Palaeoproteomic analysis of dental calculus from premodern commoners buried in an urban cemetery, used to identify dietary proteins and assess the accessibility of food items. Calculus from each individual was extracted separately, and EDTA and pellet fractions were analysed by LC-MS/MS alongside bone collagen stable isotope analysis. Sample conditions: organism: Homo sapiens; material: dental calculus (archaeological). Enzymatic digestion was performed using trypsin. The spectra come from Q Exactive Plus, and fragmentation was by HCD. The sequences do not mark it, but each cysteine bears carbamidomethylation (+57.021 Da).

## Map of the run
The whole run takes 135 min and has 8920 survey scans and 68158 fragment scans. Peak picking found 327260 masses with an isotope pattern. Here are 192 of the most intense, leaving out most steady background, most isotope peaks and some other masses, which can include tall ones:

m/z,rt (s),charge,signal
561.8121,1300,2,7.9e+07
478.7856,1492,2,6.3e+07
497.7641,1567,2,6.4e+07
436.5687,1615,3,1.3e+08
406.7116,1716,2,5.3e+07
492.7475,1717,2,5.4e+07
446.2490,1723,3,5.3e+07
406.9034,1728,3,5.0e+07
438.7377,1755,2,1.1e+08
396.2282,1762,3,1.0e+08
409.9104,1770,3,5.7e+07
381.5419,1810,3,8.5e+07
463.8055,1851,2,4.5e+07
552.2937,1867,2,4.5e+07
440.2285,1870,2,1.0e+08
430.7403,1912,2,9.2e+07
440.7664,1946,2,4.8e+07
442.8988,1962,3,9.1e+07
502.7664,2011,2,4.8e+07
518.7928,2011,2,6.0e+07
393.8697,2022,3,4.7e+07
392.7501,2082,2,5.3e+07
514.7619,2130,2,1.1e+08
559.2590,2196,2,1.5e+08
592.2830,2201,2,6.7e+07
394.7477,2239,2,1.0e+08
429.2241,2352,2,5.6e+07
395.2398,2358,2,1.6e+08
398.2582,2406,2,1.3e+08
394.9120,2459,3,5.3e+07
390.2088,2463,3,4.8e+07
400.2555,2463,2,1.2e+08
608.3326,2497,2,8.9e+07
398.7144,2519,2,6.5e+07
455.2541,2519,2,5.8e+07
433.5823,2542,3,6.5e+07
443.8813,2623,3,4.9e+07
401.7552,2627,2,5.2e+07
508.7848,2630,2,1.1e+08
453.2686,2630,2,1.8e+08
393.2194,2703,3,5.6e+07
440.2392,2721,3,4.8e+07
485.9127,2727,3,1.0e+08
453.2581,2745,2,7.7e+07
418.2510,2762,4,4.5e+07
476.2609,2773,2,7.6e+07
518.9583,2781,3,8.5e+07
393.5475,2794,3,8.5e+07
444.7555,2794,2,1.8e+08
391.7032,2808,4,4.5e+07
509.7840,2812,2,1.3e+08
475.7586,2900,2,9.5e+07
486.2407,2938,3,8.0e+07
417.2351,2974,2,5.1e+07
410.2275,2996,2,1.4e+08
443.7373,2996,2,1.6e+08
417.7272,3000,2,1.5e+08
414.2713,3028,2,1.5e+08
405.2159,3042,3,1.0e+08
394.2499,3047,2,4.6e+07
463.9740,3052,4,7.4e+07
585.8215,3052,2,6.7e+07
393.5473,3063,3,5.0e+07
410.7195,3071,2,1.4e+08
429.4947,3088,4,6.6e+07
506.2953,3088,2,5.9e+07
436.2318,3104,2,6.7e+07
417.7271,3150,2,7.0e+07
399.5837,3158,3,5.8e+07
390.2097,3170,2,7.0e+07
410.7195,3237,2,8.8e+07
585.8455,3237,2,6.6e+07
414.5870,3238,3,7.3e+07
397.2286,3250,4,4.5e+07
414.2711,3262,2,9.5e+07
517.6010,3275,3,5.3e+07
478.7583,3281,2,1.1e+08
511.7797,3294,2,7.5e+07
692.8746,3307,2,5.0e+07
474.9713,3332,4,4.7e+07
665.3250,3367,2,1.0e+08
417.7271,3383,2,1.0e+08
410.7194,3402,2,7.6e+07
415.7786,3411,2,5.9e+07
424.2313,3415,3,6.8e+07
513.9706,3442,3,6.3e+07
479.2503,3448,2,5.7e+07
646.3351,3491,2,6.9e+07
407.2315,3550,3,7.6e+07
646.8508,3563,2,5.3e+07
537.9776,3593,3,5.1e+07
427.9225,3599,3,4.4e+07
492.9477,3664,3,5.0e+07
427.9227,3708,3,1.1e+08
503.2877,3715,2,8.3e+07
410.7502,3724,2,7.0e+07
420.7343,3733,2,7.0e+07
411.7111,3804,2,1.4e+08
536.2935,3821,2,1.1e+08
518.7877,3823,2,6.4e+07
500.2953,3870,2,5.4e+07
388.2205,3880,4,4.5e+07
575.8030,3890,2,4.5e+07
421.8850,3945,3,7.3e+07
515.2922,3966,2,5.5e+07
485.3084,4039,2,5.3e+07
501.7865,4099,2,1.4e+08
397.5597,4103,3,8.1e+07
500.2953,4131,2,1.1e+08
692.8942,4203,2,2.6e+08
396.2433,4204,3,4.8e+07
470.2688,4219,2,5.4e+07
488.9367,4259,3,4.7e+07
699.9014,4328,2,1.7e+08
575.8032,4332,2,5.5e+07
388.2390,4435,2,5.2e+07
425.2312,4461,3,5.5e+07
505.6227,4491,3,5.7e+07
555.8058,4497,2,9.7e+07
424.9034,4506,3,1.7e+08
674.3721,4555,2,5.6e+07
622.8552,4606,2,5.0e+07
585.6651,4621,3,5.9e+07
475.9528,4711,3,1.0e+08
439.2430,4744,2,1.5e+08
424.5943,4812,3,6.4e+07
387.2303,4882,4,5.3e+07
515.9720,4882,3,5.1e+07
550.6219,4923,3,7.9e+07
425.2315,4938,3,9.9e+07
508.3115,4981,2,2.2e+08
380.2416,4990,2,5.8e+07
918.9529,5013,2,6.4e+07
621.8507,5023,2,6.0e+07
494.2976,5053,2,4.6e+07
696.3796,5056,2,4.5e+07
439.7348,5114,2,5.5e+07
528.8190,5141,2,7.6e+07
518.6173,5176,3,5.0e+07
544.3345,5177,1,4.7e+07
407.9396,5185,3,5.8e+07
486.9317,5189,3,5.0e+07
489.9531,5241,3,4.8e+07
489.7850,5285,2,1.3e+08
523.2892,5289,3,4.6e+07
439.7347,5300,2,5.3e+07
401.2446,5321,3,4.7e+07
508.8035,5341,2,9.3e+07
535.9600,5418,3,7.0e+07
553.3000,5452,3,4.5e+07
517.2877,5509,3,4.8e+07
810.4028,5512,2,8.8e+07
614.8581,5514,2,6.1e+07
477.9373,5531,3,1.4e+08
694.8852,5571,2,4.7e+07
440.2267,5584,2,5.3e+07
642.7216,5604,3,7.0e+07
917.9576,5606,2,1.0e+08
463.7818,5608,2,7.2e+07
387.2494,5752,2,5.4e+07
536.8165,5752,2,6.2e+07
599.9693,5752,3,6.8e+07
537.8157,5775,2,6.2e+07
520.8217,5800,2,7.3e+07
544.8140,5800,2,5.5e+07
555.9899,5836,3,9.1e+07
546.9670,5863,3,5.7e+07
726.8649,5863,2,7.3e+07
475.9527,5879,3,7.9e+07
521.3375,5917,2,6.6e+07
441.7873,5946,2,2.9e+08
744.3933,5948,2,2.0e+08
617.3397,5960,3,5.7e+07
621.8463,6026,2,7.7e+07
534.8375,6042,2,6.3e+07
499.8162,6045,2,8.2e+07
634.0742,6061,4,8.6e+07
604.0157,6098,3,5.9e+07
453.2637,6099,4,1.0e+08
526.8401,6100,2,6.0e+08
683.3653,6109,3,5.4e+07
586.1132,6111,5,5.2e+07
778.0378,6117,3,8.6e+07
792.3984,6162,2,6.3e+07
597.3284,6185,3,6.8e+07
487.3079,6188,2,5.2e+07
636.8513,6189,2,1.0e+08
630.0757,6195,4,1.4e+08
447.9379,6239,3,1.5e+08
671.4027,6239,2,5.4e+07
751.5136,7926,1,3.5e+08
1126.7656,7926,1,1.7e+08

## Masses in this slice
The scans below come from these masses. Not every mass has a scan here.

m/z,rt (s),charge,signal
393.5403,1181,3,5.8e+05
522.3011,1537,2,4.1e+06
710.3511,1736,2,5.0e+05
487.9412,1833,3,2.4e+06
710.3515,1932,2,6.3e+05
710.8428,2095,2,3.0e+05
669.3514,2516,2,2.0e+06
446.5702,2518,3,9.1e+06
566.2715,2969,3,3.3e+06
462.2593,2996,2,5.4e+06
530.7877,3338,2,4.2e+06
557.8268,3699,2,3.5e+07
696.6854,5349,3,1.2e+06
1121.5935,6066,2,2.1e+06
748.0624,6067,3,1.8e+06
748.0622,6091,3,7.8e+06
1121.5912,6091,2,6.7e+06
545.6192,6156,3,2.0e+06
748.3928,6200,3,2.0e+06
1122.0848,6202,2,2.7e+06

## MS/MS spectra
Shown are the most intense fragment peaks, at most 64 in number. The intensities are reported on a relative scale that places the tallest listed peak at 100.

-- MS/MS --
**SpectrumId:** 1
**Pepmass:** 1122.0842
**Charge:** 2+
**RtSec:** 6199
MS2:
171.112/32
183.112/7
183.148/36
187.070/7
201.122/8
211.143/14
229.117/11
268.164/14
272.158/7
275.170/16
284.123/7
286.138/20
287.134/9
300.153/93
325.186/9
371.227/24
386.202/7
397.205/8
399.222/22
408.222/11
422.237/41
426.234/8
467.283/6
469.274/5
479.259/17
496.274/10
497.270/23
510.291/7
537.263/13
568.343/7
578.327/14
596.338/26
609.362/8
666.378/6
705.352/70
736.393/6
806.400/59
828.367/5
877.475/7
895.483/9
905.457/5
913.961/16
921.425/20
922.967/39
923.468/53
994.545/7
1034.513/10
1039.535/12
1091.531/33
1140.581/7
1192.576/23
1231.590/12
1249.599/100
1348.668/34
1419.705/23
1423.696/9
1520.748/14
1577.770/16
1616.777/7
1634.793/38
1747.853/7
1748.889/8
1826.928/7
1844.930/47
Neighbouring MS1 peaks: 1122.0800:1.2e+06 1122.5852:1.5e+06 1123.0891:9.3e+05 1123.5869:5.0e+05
Ion assignments:
b2 171.112
int PI-28 183.148
int GE 187.070
y2-17 201.122
int PI 211.143
int EV 229.117
int PIG 268.164
a3 272.158
y3 275.170
int PAD 284.123
int GEV 286.138
int GGTA 287.134
b3 300.153
int PIGG 325.186
a4 371.227
b4 399.222
y4 422.237
int PIGGT 426.234
b5 496.274
int PIGGTA 497.270
y5 537.263
b6 609.362
b7 666.378
y7 705.352
y8 806.400
b10-18 877.475
b10 895.483
y20-18^2 913.961
y9 921.425
y20^2 922.967
y20^2 isotope 923.468
b11 994.545
y10 1034.513
y11 1091.531
y12 1192.576
y13-18 1231.590
y13 1249.599
y14 1348.668
y15 1419.705
y16 1520.748
y17 1577.770
y18-18 1616.777
y18 1634.793
y20-18 1826.928
y20 1844.930
Likeliest peptide: LGEVPIGGTAVGTGLN[Deamidated]TPADFGAK
Match probability: 99%

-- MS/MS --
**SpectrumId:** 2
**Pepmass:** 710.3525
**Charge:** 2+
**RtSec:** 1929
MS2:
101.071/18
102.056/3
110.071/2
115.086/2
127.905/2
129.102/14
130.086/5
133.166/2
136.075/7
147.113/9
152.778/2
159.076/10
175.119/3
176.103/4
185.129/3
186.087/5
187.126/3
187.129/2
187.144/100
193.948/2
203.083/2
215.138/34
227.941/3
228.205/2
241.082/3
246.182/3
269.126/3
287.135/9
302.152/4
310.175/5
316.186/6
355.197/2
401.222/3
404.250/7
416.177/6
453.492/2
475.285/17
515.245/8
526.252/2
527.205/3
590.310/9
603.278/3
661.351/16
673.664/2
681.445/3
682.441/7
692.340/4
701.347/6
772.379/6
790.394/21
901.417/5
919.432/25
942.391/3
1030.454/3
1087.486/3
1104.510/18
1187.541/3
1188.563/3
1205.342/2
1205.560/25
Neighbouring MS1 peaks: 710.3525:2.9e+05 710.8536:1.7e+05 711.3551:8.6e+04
Ion assignments:
imm Q 101.071
imm E 102.056
y1-18 129.102
y1-17 130.086
y1 147.113
int TG 159.076
int GQ 186.087
a2 187.144
b2 215.138
y2 246.182
int TGQ-18 269.126
int TGQ 287.135
b3 316.186
b4-18 355.197
y4 404.250
int TGQE 416.177
y5 475.285
y10-18^2 515.245
y6 590.310
y12^2 603.278
y7 661.351
prec-18^2 701.347
y8-18 772.379
y8 790.394
y9-18 901.417
y9 919.432
y10-17 1030.454
y11-17 1087.486
y11 1104.510
y12-18 1187.541
y12 1205.560
Likeliest peptide: TITGQEEADAGTVK
Match probability: 99%

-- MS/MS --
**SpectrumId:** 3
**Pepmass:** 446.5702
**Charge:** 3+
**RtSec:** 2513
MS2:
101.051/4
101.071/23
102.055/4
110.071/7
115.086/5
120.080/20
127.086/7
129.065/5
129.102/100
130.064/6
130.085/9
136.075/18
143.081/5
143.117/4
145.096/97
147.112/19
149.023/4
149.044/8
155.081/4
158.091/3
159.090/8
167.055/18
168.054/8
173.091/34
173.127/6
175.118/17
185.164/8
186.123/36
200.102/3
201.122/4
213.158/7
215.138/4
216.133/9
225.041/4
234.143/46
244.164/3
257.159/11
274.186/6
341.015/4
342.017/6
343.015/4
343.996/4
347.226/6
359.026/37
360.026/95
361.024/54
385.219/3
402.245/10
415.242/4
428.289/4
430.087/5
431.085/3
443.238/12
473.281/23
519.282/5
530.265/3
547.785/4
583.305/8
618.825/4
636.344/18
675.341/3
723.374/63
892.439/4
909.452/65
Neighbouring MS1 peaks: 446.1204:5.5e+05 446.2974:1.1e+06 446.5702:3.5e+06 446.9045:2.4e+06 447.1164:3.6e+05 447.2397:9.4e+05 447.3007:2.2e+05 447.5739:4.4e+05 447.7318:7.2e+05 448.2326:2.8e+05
Ion assignments:
imm Q 101.071
imm Y 136.075
a2 145.096
b2-18 155.081
y1-17 158.091
imm W 159.090
b2 173.091
y1 175.118
int AAG 200.102
a3 216.133
y2-17 257.159
y2 274.186
y3-17 385.219
y3 402.245
int AGKW 443.238
y4 473.281
y8^2 519.282
y9^2 547.785
y10^2 583.305
y11^2 618.825
y5 636.344
y6 723.374
y7 909.452
Likeliest peptide: TAAGKWSYAQVR
Match probability: 99%

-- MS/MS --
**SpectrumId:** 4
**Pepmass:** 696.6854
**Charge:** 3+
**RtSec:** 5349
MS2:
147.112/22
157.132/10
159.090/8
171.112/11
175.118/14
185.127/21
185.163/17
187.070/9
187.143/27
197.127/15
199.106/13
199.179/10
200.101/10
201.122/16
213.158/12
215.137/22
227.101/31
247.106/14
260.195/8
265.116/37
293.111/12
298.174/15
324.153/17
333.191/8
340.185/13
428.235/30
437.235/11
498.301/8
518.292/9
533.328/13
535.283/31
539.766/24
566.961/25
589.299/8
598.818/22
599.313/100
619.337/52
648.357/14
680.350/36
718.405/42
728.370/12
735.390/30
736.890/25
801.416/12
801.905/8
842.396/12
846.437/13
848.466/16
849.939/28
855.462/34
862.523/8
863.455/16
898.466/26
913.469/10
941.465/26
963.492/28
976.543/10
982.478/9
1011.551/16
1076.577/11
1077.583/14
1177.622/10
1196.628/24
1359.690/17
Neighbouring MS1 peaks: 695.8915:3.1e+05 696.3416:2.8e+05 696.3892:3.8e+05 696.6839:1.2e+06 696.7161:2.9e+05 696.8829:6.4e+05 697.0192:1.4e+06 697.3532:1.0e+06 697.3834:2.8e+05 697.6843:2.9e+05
Ion assignments:
y1 175.118
a2 265.116
b2 293.111
int PPE 324.153
int PEI 340.185
y7^2 428.235
int PPEI 437.235
y4 518.292
y16^3 566.961
y12^2 598.818
y17^3 599.313
y5 619.337
y13^2 680.350
y6 718.405
y14^2 736.890
y15^2 801.416
y16^2 849.939
y7 855.462
y17^2 898.466
y9 1011.551
y12 1196.628
y13 1359.690
Likeliest peptide: EYPPEIYGGAGVHVTELTR
Match probability: 99%

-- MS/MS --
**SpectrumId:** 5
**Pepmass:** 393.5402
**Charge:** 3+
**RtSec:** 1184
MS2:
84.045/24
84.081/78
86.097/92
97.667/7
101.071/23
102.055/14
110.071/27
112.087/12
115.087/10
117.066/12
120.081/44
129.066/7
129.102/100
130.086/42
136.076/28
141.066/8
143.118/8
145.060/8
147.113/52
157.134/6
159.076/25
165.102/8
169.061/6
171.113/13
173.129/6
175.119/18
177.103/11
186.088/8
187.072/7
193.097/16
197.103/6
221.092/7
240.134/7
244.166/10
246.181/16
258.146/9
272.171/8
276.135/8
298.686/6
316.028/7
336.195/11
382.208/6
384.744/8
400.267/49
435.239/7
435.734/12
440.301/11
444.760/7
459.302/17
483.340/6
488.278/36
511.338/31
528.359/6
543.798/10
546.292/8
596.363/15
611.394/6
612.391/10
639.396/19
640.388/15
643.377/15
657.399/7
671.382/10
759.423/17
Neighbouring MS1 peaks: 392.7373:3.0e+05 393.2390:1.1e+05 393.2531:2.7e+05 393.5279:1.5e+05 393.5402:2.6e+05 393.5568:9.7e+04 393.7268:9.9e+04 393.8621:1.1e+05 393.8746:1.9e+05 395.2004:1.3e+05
Ion assignments:
imm Q-17 84.045
imm K-17 84.081
imm Q 101.071
imm H 110.071
imm R-17 112.087
a2 117.066
imm F 120.081
y1-18 129.102
y1-17 130.086
imm Y 136.076
b2 145.060
y1 147.113
y2 246.181
y5^2 298.686
y7-17^2 435.734
y4 459.302
y9^2 546.292
y5 596.363
y6 759.423
Likeliest peptide: SGFQYHGRVK
Match probability: 99%

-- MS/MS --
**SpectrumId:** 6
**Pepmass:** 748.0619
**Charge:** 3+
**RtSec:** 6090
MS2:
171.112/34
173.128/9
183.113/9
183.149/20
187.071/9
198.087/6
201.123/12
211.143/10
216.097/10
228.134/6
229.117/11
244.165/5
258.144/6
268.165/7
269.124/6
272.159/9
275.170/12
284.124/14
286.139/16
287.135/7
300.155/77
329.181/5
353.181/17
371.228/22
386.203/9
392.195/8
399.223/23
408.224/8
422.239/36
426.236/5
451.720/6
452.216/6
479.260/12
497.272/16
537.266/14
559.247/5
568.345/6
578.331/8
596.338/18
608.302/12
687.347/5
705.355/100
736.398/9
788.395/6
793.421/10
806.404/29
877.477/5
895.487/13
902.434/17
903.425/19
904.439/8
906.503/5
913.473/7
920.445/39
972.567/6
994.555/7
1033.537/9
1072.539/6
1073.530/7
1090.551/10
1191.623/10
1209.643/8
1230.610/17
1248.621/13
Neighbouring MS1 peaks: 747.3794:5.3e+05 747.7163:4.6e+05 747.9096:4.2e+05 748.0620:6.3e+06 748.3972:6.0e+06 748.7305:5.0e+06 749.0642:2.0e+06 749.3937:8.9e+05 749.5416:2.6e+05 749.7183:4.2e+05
Compared with scan 1, this peptide measures about 0.99 Da lighter. Recurring here: that scan's b4, b10, b11, y3, y4, y5, y7 and y8. Shifted by that mass: scan 1's y9 to 920.445, y10 to 1033.537, y11 to 1090.551, y13 to 1248.621.
Ion assignments:
b2 171.112
int PI-28 183.149
int GE 187.071
int NT-18 198.087
y2-17 201.123
int PI 211.143
int NT 216.097
int LN 228.134
int EV 229.117
y3-17 258.144
int PIG 268.165
a3 272.159
y3 275.170
int PAD 284.124
int GEV 286.139
int GGTA 287.135
b3 300.155
int LNT 329.181
y7^2 353.181
a4 371.228
int TGLN 386.203
b4 399.223
y4 422.239
int LNTP 426.236
y9-18^2 451.720
y9-17^2 452.216
int PIGGTA 497.272
y5 537.266
int PADFGA 559.247
y6 608.302
y7-18 687.347
y7 705.355
y8-18 788.395
y8 806.404
b10-18 877.477
b10 895.487
y9-18 902.434
y9-17 903.425
y20-18^2 913.473
y9 920.445
b11 994.555
y10 1033.537
y11-18 1072.539
y11-17 1073.530
y11 1090.551
b14 1209.643
y13-18 1230.610
y13 1248.621
Likeliest peptide: LGEVPIGGTAVGTGLNTPADFGAK
Match probability: 99%

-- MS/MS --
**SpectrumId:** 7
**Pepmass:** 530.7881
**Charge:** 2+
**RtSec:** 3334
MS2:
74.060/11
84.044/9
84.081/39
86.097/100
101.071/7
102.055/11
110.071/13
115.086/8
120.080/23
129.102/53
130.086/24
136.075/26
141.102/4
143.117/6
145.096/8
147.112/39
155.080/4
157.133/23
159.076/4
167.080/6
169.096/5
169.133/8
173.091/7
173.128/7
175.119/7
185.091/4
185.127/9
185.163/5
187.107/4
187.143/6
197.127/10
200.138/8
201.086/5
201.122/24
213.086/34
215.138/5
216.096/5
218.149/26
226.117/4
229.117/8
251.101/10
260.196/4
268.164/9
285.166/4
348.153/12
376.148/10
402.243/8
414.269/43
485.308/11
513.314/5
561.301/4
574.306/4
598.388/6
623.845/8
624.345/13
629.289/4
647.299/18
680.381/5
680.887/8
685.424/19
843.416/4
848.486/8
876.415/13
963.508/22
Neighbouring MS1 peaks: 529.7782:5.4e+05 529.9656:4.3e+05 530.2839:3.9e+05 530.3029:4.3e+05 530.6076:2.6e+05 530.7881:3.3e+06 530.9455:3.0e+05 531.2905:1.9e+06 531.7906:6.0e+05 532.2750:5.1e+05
Ion assignments:
imm K-17 84.081
imm L/I 86.097
y1-18 129.102
y1-17 130.086
imm Y 136.075
int AP-28 141.102
y1 147.112
int LA-28 157.133
int AP 169.096
int PV-28 169.133
a2 185.091
int LA 185.127
int PV 197.127
y2-18 200.138
y2-17 201.122
b2 213.086
y2 218.149
int YS 251.101
int APV 268.164
a3 348.153
b3 376.148
y4 414.269
y5 485.308
y6 598.388
b6-18 629.289
b6 647.299
y7 685.424
b8 843.416
y8 848.486
y9 963.508
Likeliest peptide: PDYSLAPVAK
Match probability: 99%

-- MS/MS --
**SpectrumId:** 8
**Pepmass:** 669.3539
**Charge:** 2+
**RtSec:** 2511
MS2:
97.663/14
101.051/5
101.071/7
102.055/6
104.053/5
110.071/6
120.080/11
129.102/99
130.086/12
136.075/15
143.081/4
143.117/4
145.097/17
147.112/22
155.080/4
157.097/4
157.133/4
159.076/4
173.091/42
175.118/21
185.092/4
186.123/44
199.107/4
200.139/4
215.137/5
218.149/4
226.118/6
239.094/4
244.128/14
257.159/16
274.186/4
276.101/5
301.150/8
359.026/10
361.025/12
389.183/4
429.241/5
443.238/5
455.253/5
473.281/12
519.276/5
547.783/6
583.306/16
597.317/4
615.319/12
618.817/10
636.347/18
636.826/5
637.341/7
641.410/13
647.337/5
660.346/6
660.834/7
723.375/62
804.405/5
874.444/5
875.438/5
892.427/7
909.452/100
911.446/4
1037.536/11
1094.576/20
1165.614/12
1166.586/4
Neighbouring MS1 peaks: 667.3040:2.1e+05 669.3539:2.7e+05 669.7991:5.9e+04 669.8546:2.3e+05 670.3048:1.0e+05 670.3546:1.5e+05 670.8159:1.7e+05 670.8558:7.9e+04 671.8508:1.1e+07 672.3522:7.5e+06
The same neutral mass as scan 3, in a different charge state and at about the same time. Recurring here: scan 3's y4, y5, y6, y7, y8^2, y9^2, y10^2 and y11^2.
Ion assignments:
imm Q 101.071
imm Y 136.075
int AA 143.081
a2 145.097
b2-18 155.080
b2 173.091
y1 175.118
int GK 186.123
b3-18 226.118
b3 244.128
y2-17 257.159
y2 274.186
b4 301.150
b5 429.241
int AGKW 443.238
y4 473.281
y8^2 519.276
y9^2 547.783
y10^2 583.306
b6-18 597.317
b6 615.319
y11^2 618.817
y5 636.347
prec-18^2 660.346
prec-17^2 660.834
y6 723.375
y7-17 892.427
y7 909.452
y8 1037.536
y9 1094.576
y10 1165.614
Likeliest peptide: TAAGKWSYAQVR
Match probability: 99%

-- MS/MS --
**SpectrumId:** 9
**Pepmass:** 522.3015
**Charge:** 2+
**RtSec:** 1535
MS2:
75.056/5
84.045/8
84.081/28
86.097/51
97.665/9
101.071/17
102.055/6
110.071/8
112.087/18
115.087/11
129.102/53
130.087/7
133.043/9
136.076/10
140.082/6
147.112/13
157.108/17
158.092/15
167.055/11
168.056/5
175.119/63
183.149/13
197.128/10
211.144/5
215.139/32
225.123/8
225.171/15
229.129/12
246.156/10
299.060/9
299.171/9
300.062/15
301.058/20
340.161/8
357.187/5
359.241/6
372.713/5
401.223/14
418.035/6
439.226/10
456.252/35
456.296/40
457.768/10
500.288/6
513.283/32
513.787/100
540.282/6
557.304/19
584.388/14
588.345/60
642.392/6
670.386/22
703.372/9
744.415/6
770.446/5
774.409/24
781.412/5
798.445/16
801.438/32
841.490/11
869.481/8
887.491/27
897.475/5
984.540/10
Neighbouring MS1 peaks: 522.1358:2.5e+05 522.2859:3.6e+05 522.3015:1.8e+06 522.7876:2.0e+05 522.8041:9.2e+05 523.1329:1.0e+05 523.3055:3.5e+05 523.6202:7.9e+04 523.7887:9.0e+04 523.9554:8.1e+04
Ion assignments:
imm E-18 84.045
imm K-17 84.081
imm L/I 86.097
imm E 102.055
imm R-17 112.087
y1-18 129.102
y1-17 130.087
y1 147.112
b4-17 439.226
b4 456.252
prec-17^2 513.787
y5 588.345
y6 703.372
y7 774.409
y8-18 869.481
y8 887.491
Likeliest peptide: RLADER[Methyl]AAK
Match probability: 55%
Competing matches: RLADE[Methyl]RAAK, probability 30%; none of these, probability 15%
Localization is not certain.

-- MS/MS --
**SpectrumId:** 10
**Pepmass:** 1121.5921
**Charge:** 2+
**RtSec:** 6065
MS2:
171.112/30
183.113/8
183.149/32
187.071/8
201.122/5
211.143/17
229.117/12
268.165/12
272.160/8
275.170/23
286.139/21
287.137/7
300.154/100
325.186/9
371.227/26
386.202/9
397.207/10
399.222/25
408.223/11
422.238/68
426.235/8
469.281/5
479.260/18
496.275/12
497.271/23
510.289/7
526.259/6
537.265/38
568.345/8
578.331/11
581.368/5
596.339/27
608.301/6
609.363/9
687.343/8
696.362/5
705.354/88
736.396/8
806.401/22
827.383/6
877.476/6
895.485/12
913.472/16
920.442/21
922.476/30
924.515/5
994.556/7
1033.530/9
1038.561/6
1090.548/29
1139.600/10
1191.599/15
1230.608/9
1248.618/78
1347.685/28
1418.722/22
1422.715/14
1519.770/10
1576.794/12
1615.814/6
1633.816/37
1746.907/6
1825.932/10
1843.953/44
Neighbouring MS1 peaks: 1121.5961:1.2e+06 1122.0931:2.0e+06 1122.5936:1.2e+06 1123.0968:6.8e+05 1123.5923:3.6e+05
The same neutral mass as scan 6, at another charge and at about the same time. Recurring here: scan 6's y5, y6, y7, y8, y9, y10, y11 and y13.
Ion assignments:
b2 171.112
int PI-28 183.149
int GE 187.071
y2-17 201.122
int PI 211.143
int EV 229.117
int PIG 268.165
a3 272.160
y3 275.170
int GEV 286.139
int GGTA 287.137
b3 300.154
int PIGG 325.186
a4 371.227
int TGLN 386.202
b4 399.222
y4 422.238
int LNTP 426.235
b5 496.275
int PIGGTA 497.271
y5 537.265
y6 608.301
b6 609.363
y7-18 687.343
y7 705.354
y8 806.401
b10-18 877.476
b10 895.485
y20-18^2 913.472
y9 920.442
y20^2 922.476
b11 994.556
y10 1033.530
y11 1090.548
y12 1191.599
y13-18 1230.608
y13 1248.618
y14 1347.685
y15 1418.722
y16 1519.770
y17 1576.794
y18-18 1615.814
y18 1633.816
y19 1746.907
y20-18 1825.932
y20 1843.953
Likeliest peptide: LGEVPIGGTAVGTGLNTPADFGAK
Match probability: 99%

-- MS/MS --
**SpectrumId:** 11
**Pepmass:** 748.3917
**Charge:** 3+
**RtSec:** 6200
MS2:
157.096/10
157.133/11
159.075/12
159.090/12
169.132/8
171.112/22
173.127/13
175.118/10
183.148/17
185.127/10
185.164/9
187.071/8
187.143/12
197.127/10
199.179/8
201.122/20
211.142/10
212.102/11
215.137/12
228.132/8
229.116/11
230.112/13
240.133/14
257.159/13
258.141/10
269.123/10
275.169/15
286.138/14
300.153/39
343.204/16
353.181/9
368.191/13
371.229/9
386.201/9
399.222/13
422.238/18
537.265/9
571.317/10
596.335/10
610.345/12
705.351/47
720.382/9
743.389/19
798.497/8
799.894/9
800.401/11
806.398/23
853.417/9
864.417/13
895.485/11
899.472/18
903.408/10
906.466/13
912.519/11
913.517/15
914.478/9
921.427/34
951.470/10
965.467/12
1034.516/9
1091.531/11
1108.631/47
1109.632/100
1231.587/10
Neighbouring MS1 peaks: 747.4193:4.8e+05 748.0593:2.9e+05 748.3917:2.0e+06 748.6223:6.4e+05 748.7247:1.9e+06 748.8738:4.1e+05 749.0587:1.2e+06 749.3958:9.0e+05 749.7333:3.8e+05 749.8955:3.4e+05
The same neutral mass as scan 1, at another charge and at about the same time. The peaks in common include scan 1's y3, y4, y5, y7, y8, y9, y10 and y11.
Ion assignments:
b2 171.112
y2-17 201.122
int GTA-18 212.102
int IGG 228.132
int GTA 230.112
y3-18 257.159
y3-17 258.141
y3 275.169
int GEV 286.138
b3 300.153
y7^2 353.181
a4 371.229
b4 399.222
y4 422.238
y5 537.265
y7 705.351
y8 806.398
b10 895.485
y9-18 903.408
y9 921.427
y10 1034.516
y11 1091.531
y13-18 1231.587
Likeliest peptide: LGEVPIGGTAVGTGLN[Deamidated]TPADFGAK
Match probability: 99%

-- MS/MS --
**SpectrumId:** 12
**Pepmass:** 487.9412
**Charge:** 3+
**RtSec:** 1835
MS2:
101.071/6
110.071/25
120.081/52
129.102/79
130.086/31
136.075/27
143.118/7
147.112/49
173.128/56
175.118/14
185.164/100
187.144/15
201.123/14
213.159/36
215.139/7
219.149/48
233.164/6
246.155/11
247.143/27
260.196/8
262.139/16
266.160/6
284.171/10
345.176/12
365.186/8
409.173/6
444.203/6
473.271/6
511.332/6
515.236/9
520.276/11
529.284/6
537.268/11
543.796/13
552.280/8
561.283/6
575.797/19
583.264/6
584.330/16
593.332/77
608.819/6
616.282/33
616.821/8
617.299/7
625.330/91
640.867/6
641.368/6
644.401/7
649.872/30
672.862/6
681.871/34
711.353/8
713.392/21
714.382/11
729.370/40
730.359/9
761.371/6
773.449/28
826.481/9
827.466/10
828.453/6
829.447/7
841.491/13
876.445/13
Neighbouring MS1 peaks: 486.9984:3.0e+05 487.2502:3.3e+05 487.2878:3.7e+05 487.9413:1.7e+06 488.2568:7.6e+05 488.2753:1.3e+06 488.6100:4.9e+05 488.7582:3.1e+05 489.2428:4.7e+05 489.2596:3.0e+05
Ion assignments:
y1-18 129.102
y1-17 130.086
y1 147.112
a2 185.164
b2 213.159
y2 262.139
y3-64 345.176
y3 409.173
y4-64 473.271
y4 537.268
y10-64^2 543.796
y10^2 575.797
y11-64^2 593.332
y11-17^2 616.821
y11^2 625.330
y12-64^2 649.872
y12-18^2 672.862
y12^2 681.871
Likeliest peptide: VLVGRVVSDKM[Oxidation]DK
Match probability: 95%

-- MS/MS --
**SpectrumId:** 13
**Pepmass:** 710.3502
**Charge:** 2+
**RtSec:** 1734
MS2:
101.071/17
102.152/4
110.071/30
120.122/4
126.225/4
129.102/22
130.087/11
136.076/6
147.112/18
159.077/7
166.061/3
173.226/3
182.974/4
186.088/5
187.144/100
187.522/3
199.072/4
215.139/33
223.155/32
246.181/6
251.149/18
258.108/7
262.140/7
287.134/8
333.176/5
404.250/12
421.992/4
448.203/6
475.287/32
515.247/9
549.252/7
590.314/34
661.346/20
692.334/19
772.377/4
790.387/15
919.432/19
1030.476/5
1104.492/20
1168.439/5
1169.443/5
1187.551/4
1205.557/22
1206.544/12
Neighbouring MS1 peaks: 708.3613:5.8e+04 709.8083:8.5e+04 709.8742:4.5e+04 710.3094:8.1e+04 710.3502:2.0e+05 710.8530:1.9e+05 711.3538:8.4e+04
The same precursor as scan 2, but 3 min earlier. Recurring here: that scan's y2, y4, y5, y6, y7, y8, y9 and y12.
Ion assignments:
imm Q 101.071
y1-18 129.102
y1-17 130.087
y1 147.112
int TG 159.077
int GQ 186.088
a2 187.144
b2 215.139
y2 246.181
int QE 258.108
int TGQ 287.134
y4 404.250
y5 475.287
y10-18^2 515.247
y6 590.314
y7 661.346
y8-18 772.377
y8 790.387
y9 919.432
y10-17 1030.476
y12-18 1187.551
y12 1205.557
Likeliest peptide: TITGQEEADAGTVK
Match probability: 99%

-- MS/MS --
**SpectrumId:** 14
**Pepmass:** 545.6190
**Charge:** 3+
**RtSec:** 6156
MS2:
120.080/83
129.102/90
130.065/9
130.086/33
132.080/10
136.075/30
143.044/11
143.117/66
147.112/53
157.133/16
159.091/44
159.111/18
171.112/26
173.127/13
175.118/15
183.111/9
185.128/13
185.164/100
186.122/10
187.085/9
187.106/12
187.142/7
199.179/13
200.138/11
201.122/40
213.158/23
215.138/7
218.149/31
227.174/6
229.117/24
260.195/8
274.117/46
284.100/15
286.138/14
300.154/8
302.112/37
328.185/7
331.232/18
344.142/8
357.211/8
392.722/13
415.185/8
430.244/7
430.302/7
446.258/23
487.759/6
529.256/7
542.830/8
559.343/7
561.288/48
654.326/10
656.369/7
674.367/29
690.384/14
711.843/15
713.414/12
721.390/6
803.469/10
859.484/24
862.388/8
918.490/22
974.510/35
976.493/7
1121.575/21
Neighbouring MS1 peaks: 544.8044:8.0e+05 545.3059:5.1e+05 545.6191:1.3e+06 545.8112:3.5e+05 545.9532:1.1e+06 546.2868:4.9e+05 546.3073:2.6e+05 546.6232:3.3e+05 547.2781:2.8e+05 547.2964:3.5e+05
Ion assignments: no assignments
Likeliest peptide: unassigned

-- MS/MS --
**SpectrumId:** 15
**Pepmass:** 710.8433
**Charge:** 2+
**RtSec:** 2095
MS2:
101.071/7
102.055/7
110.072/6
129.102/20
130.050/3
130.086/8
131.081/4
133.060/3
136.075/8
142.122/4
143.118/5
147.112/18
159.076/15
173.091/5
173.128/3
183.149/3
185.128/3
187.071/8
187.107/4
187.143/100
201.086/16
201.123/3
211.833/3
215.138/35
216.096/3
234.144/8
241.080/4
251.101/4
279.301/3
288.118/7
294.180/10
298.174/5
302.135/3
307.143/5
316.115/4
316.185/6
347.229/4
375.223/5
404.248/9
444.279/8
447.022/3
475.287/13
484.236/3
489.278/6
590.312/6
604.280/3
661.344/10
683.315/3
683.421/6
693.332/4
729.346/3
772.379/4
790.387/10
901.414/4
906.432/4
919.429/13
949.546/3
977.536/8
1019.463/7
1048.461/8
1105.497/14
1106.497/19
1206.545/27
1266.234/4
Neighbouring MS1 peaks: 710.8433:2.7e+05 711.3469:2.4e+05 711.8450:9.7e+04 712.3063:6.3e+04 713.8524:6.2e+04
Compared with scan 2, the neutral mass is about 0.98 Da heavier. The peaks in common include scan 2's b3, y1, y4, y5, y6, y7, y8 and y9. Shifted by that mass: that scan's y11 to 1105.497, y12 to 1206.545.
Ion assignments:
imm E 102.055
y1-18 129.102
y1-17 130.086
int TG-28 131.081
y1 147.112
int TG 159.076
int EA-28 173.091
int TV-28 173.128
int GQ[Deamidated] 187.071
a2 187.143
int EA 201.086
int TV 201.123
b2 215.138
int TGQ[Deamidated] 288.118
b3-18 298.174
int GQ[Deamidated]E 316.115
b3 316.185
y3 347.229
y4 404.248
y5 475.287
b5-18 484.236
y6 590.312
y7 661.344
y8-18 772.379
y8 790.387
y9-18 901.414
y9 919.429
y10 1048.461
y11 1105.497
y11 isotope 1106.497
y12 1206.545
Likeliest peptide: TITGQ[Deamidated]EEADAGTVK
Match probability: 99%

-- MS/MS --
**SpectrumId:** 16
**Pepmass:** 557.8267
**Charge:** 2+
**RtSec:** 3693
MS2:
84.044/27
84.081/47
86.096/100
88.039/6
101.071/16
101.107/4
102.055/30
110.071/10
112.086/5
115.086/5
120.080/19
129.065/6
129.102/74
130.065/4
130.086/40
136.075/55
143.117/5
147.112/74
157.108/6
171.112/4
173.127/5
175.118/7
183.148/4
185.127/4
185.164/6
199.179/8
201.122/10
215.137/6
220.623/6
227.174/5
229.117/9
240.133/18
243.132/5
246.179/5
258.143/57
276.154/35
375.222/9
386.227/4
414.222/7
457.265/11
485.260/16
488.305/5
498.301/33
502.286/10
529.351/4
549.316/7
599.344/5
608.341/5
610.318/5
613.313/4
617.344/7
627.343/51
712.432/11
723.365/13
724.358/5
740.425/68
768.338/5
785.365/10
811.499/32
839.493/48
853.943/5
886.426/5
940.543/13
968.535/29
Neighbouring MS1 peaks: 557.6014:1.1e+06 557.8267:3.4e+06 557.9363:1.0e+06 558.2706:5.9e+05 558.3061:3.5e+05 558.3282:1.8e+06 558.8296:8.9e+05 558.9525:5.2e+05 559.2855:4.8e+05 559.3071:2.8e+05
Ion assignments:
imm E-18 84.044
imm K-17 84.081
imm L/I 86.096
imm D 88.039
imm K 101.107
imm E 102.055
imm R-17 112.086
y1-18 129.102
y1-17 130.086
y1 147.112
int LL-28 199.179
int LD-28 201.122
int Q[Deamidated]I-28 215.137
int LL 227.174
int LD 229.117
int Q[Deamidated]I 243.132
y2-18 258.143
y2 276.154
y3 375.222
y7-18^2 414.222
y4 488.305
b4 498.301
prec-17^2 549.316
a5 599.344
b5-17 610.318
y5 617.344
b5 627.343
a6 712.432
b6 740.425
a7 811.499
b7 839.493
a8 940.543
b8 968.535
Likeliest peptide: RLLDQ[Deamidated]IVEK
Match probability: 99%

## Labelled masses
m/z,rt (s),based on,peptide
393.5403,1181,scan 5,SGFQYHGRVK
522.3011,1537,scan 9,RLADER[Methyl]AAK (site uncertain)
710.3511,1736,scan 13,TITGQEEADAGTVK
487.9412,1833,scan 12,VLVGRVVSDKM[Oxidation]DK
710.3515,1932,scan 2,TITGQEEADAGTVK
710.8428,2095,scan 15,TITGQ[Deamidated]EEADAGTVK
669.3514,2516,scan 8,TAAGKWSYAQVR
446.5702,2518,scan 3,TAAGKWSYAQVR
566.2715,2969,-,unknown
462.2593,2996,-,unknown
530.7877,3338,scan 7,PDYSLAPVAK
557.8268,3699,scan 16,RLLDQ[Deamidated]IVEK
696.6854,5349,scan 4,EYPPEIYGGAGVHVTELTR
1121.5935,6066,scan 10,LGEVPIGGTAVGTGLNTPADFGAK
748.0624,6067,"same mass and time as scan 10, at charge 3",LGEVPIGGTAVGTGLNTPADFGAK
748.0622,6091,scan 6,LGEVPIGGTAVGTGLNTPADFGAK
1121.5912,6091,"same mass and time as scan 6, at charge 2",LGEVPIGGTAVGTGLNTPADFGAK
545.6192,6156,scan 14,unknown
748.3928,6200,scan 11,LGEVPIGGTAVGTGLN[Deamidated]TPADFGAK
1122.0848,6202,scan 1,LGEVPIGGTAVGTGLN[Deamidated]TPADFGAK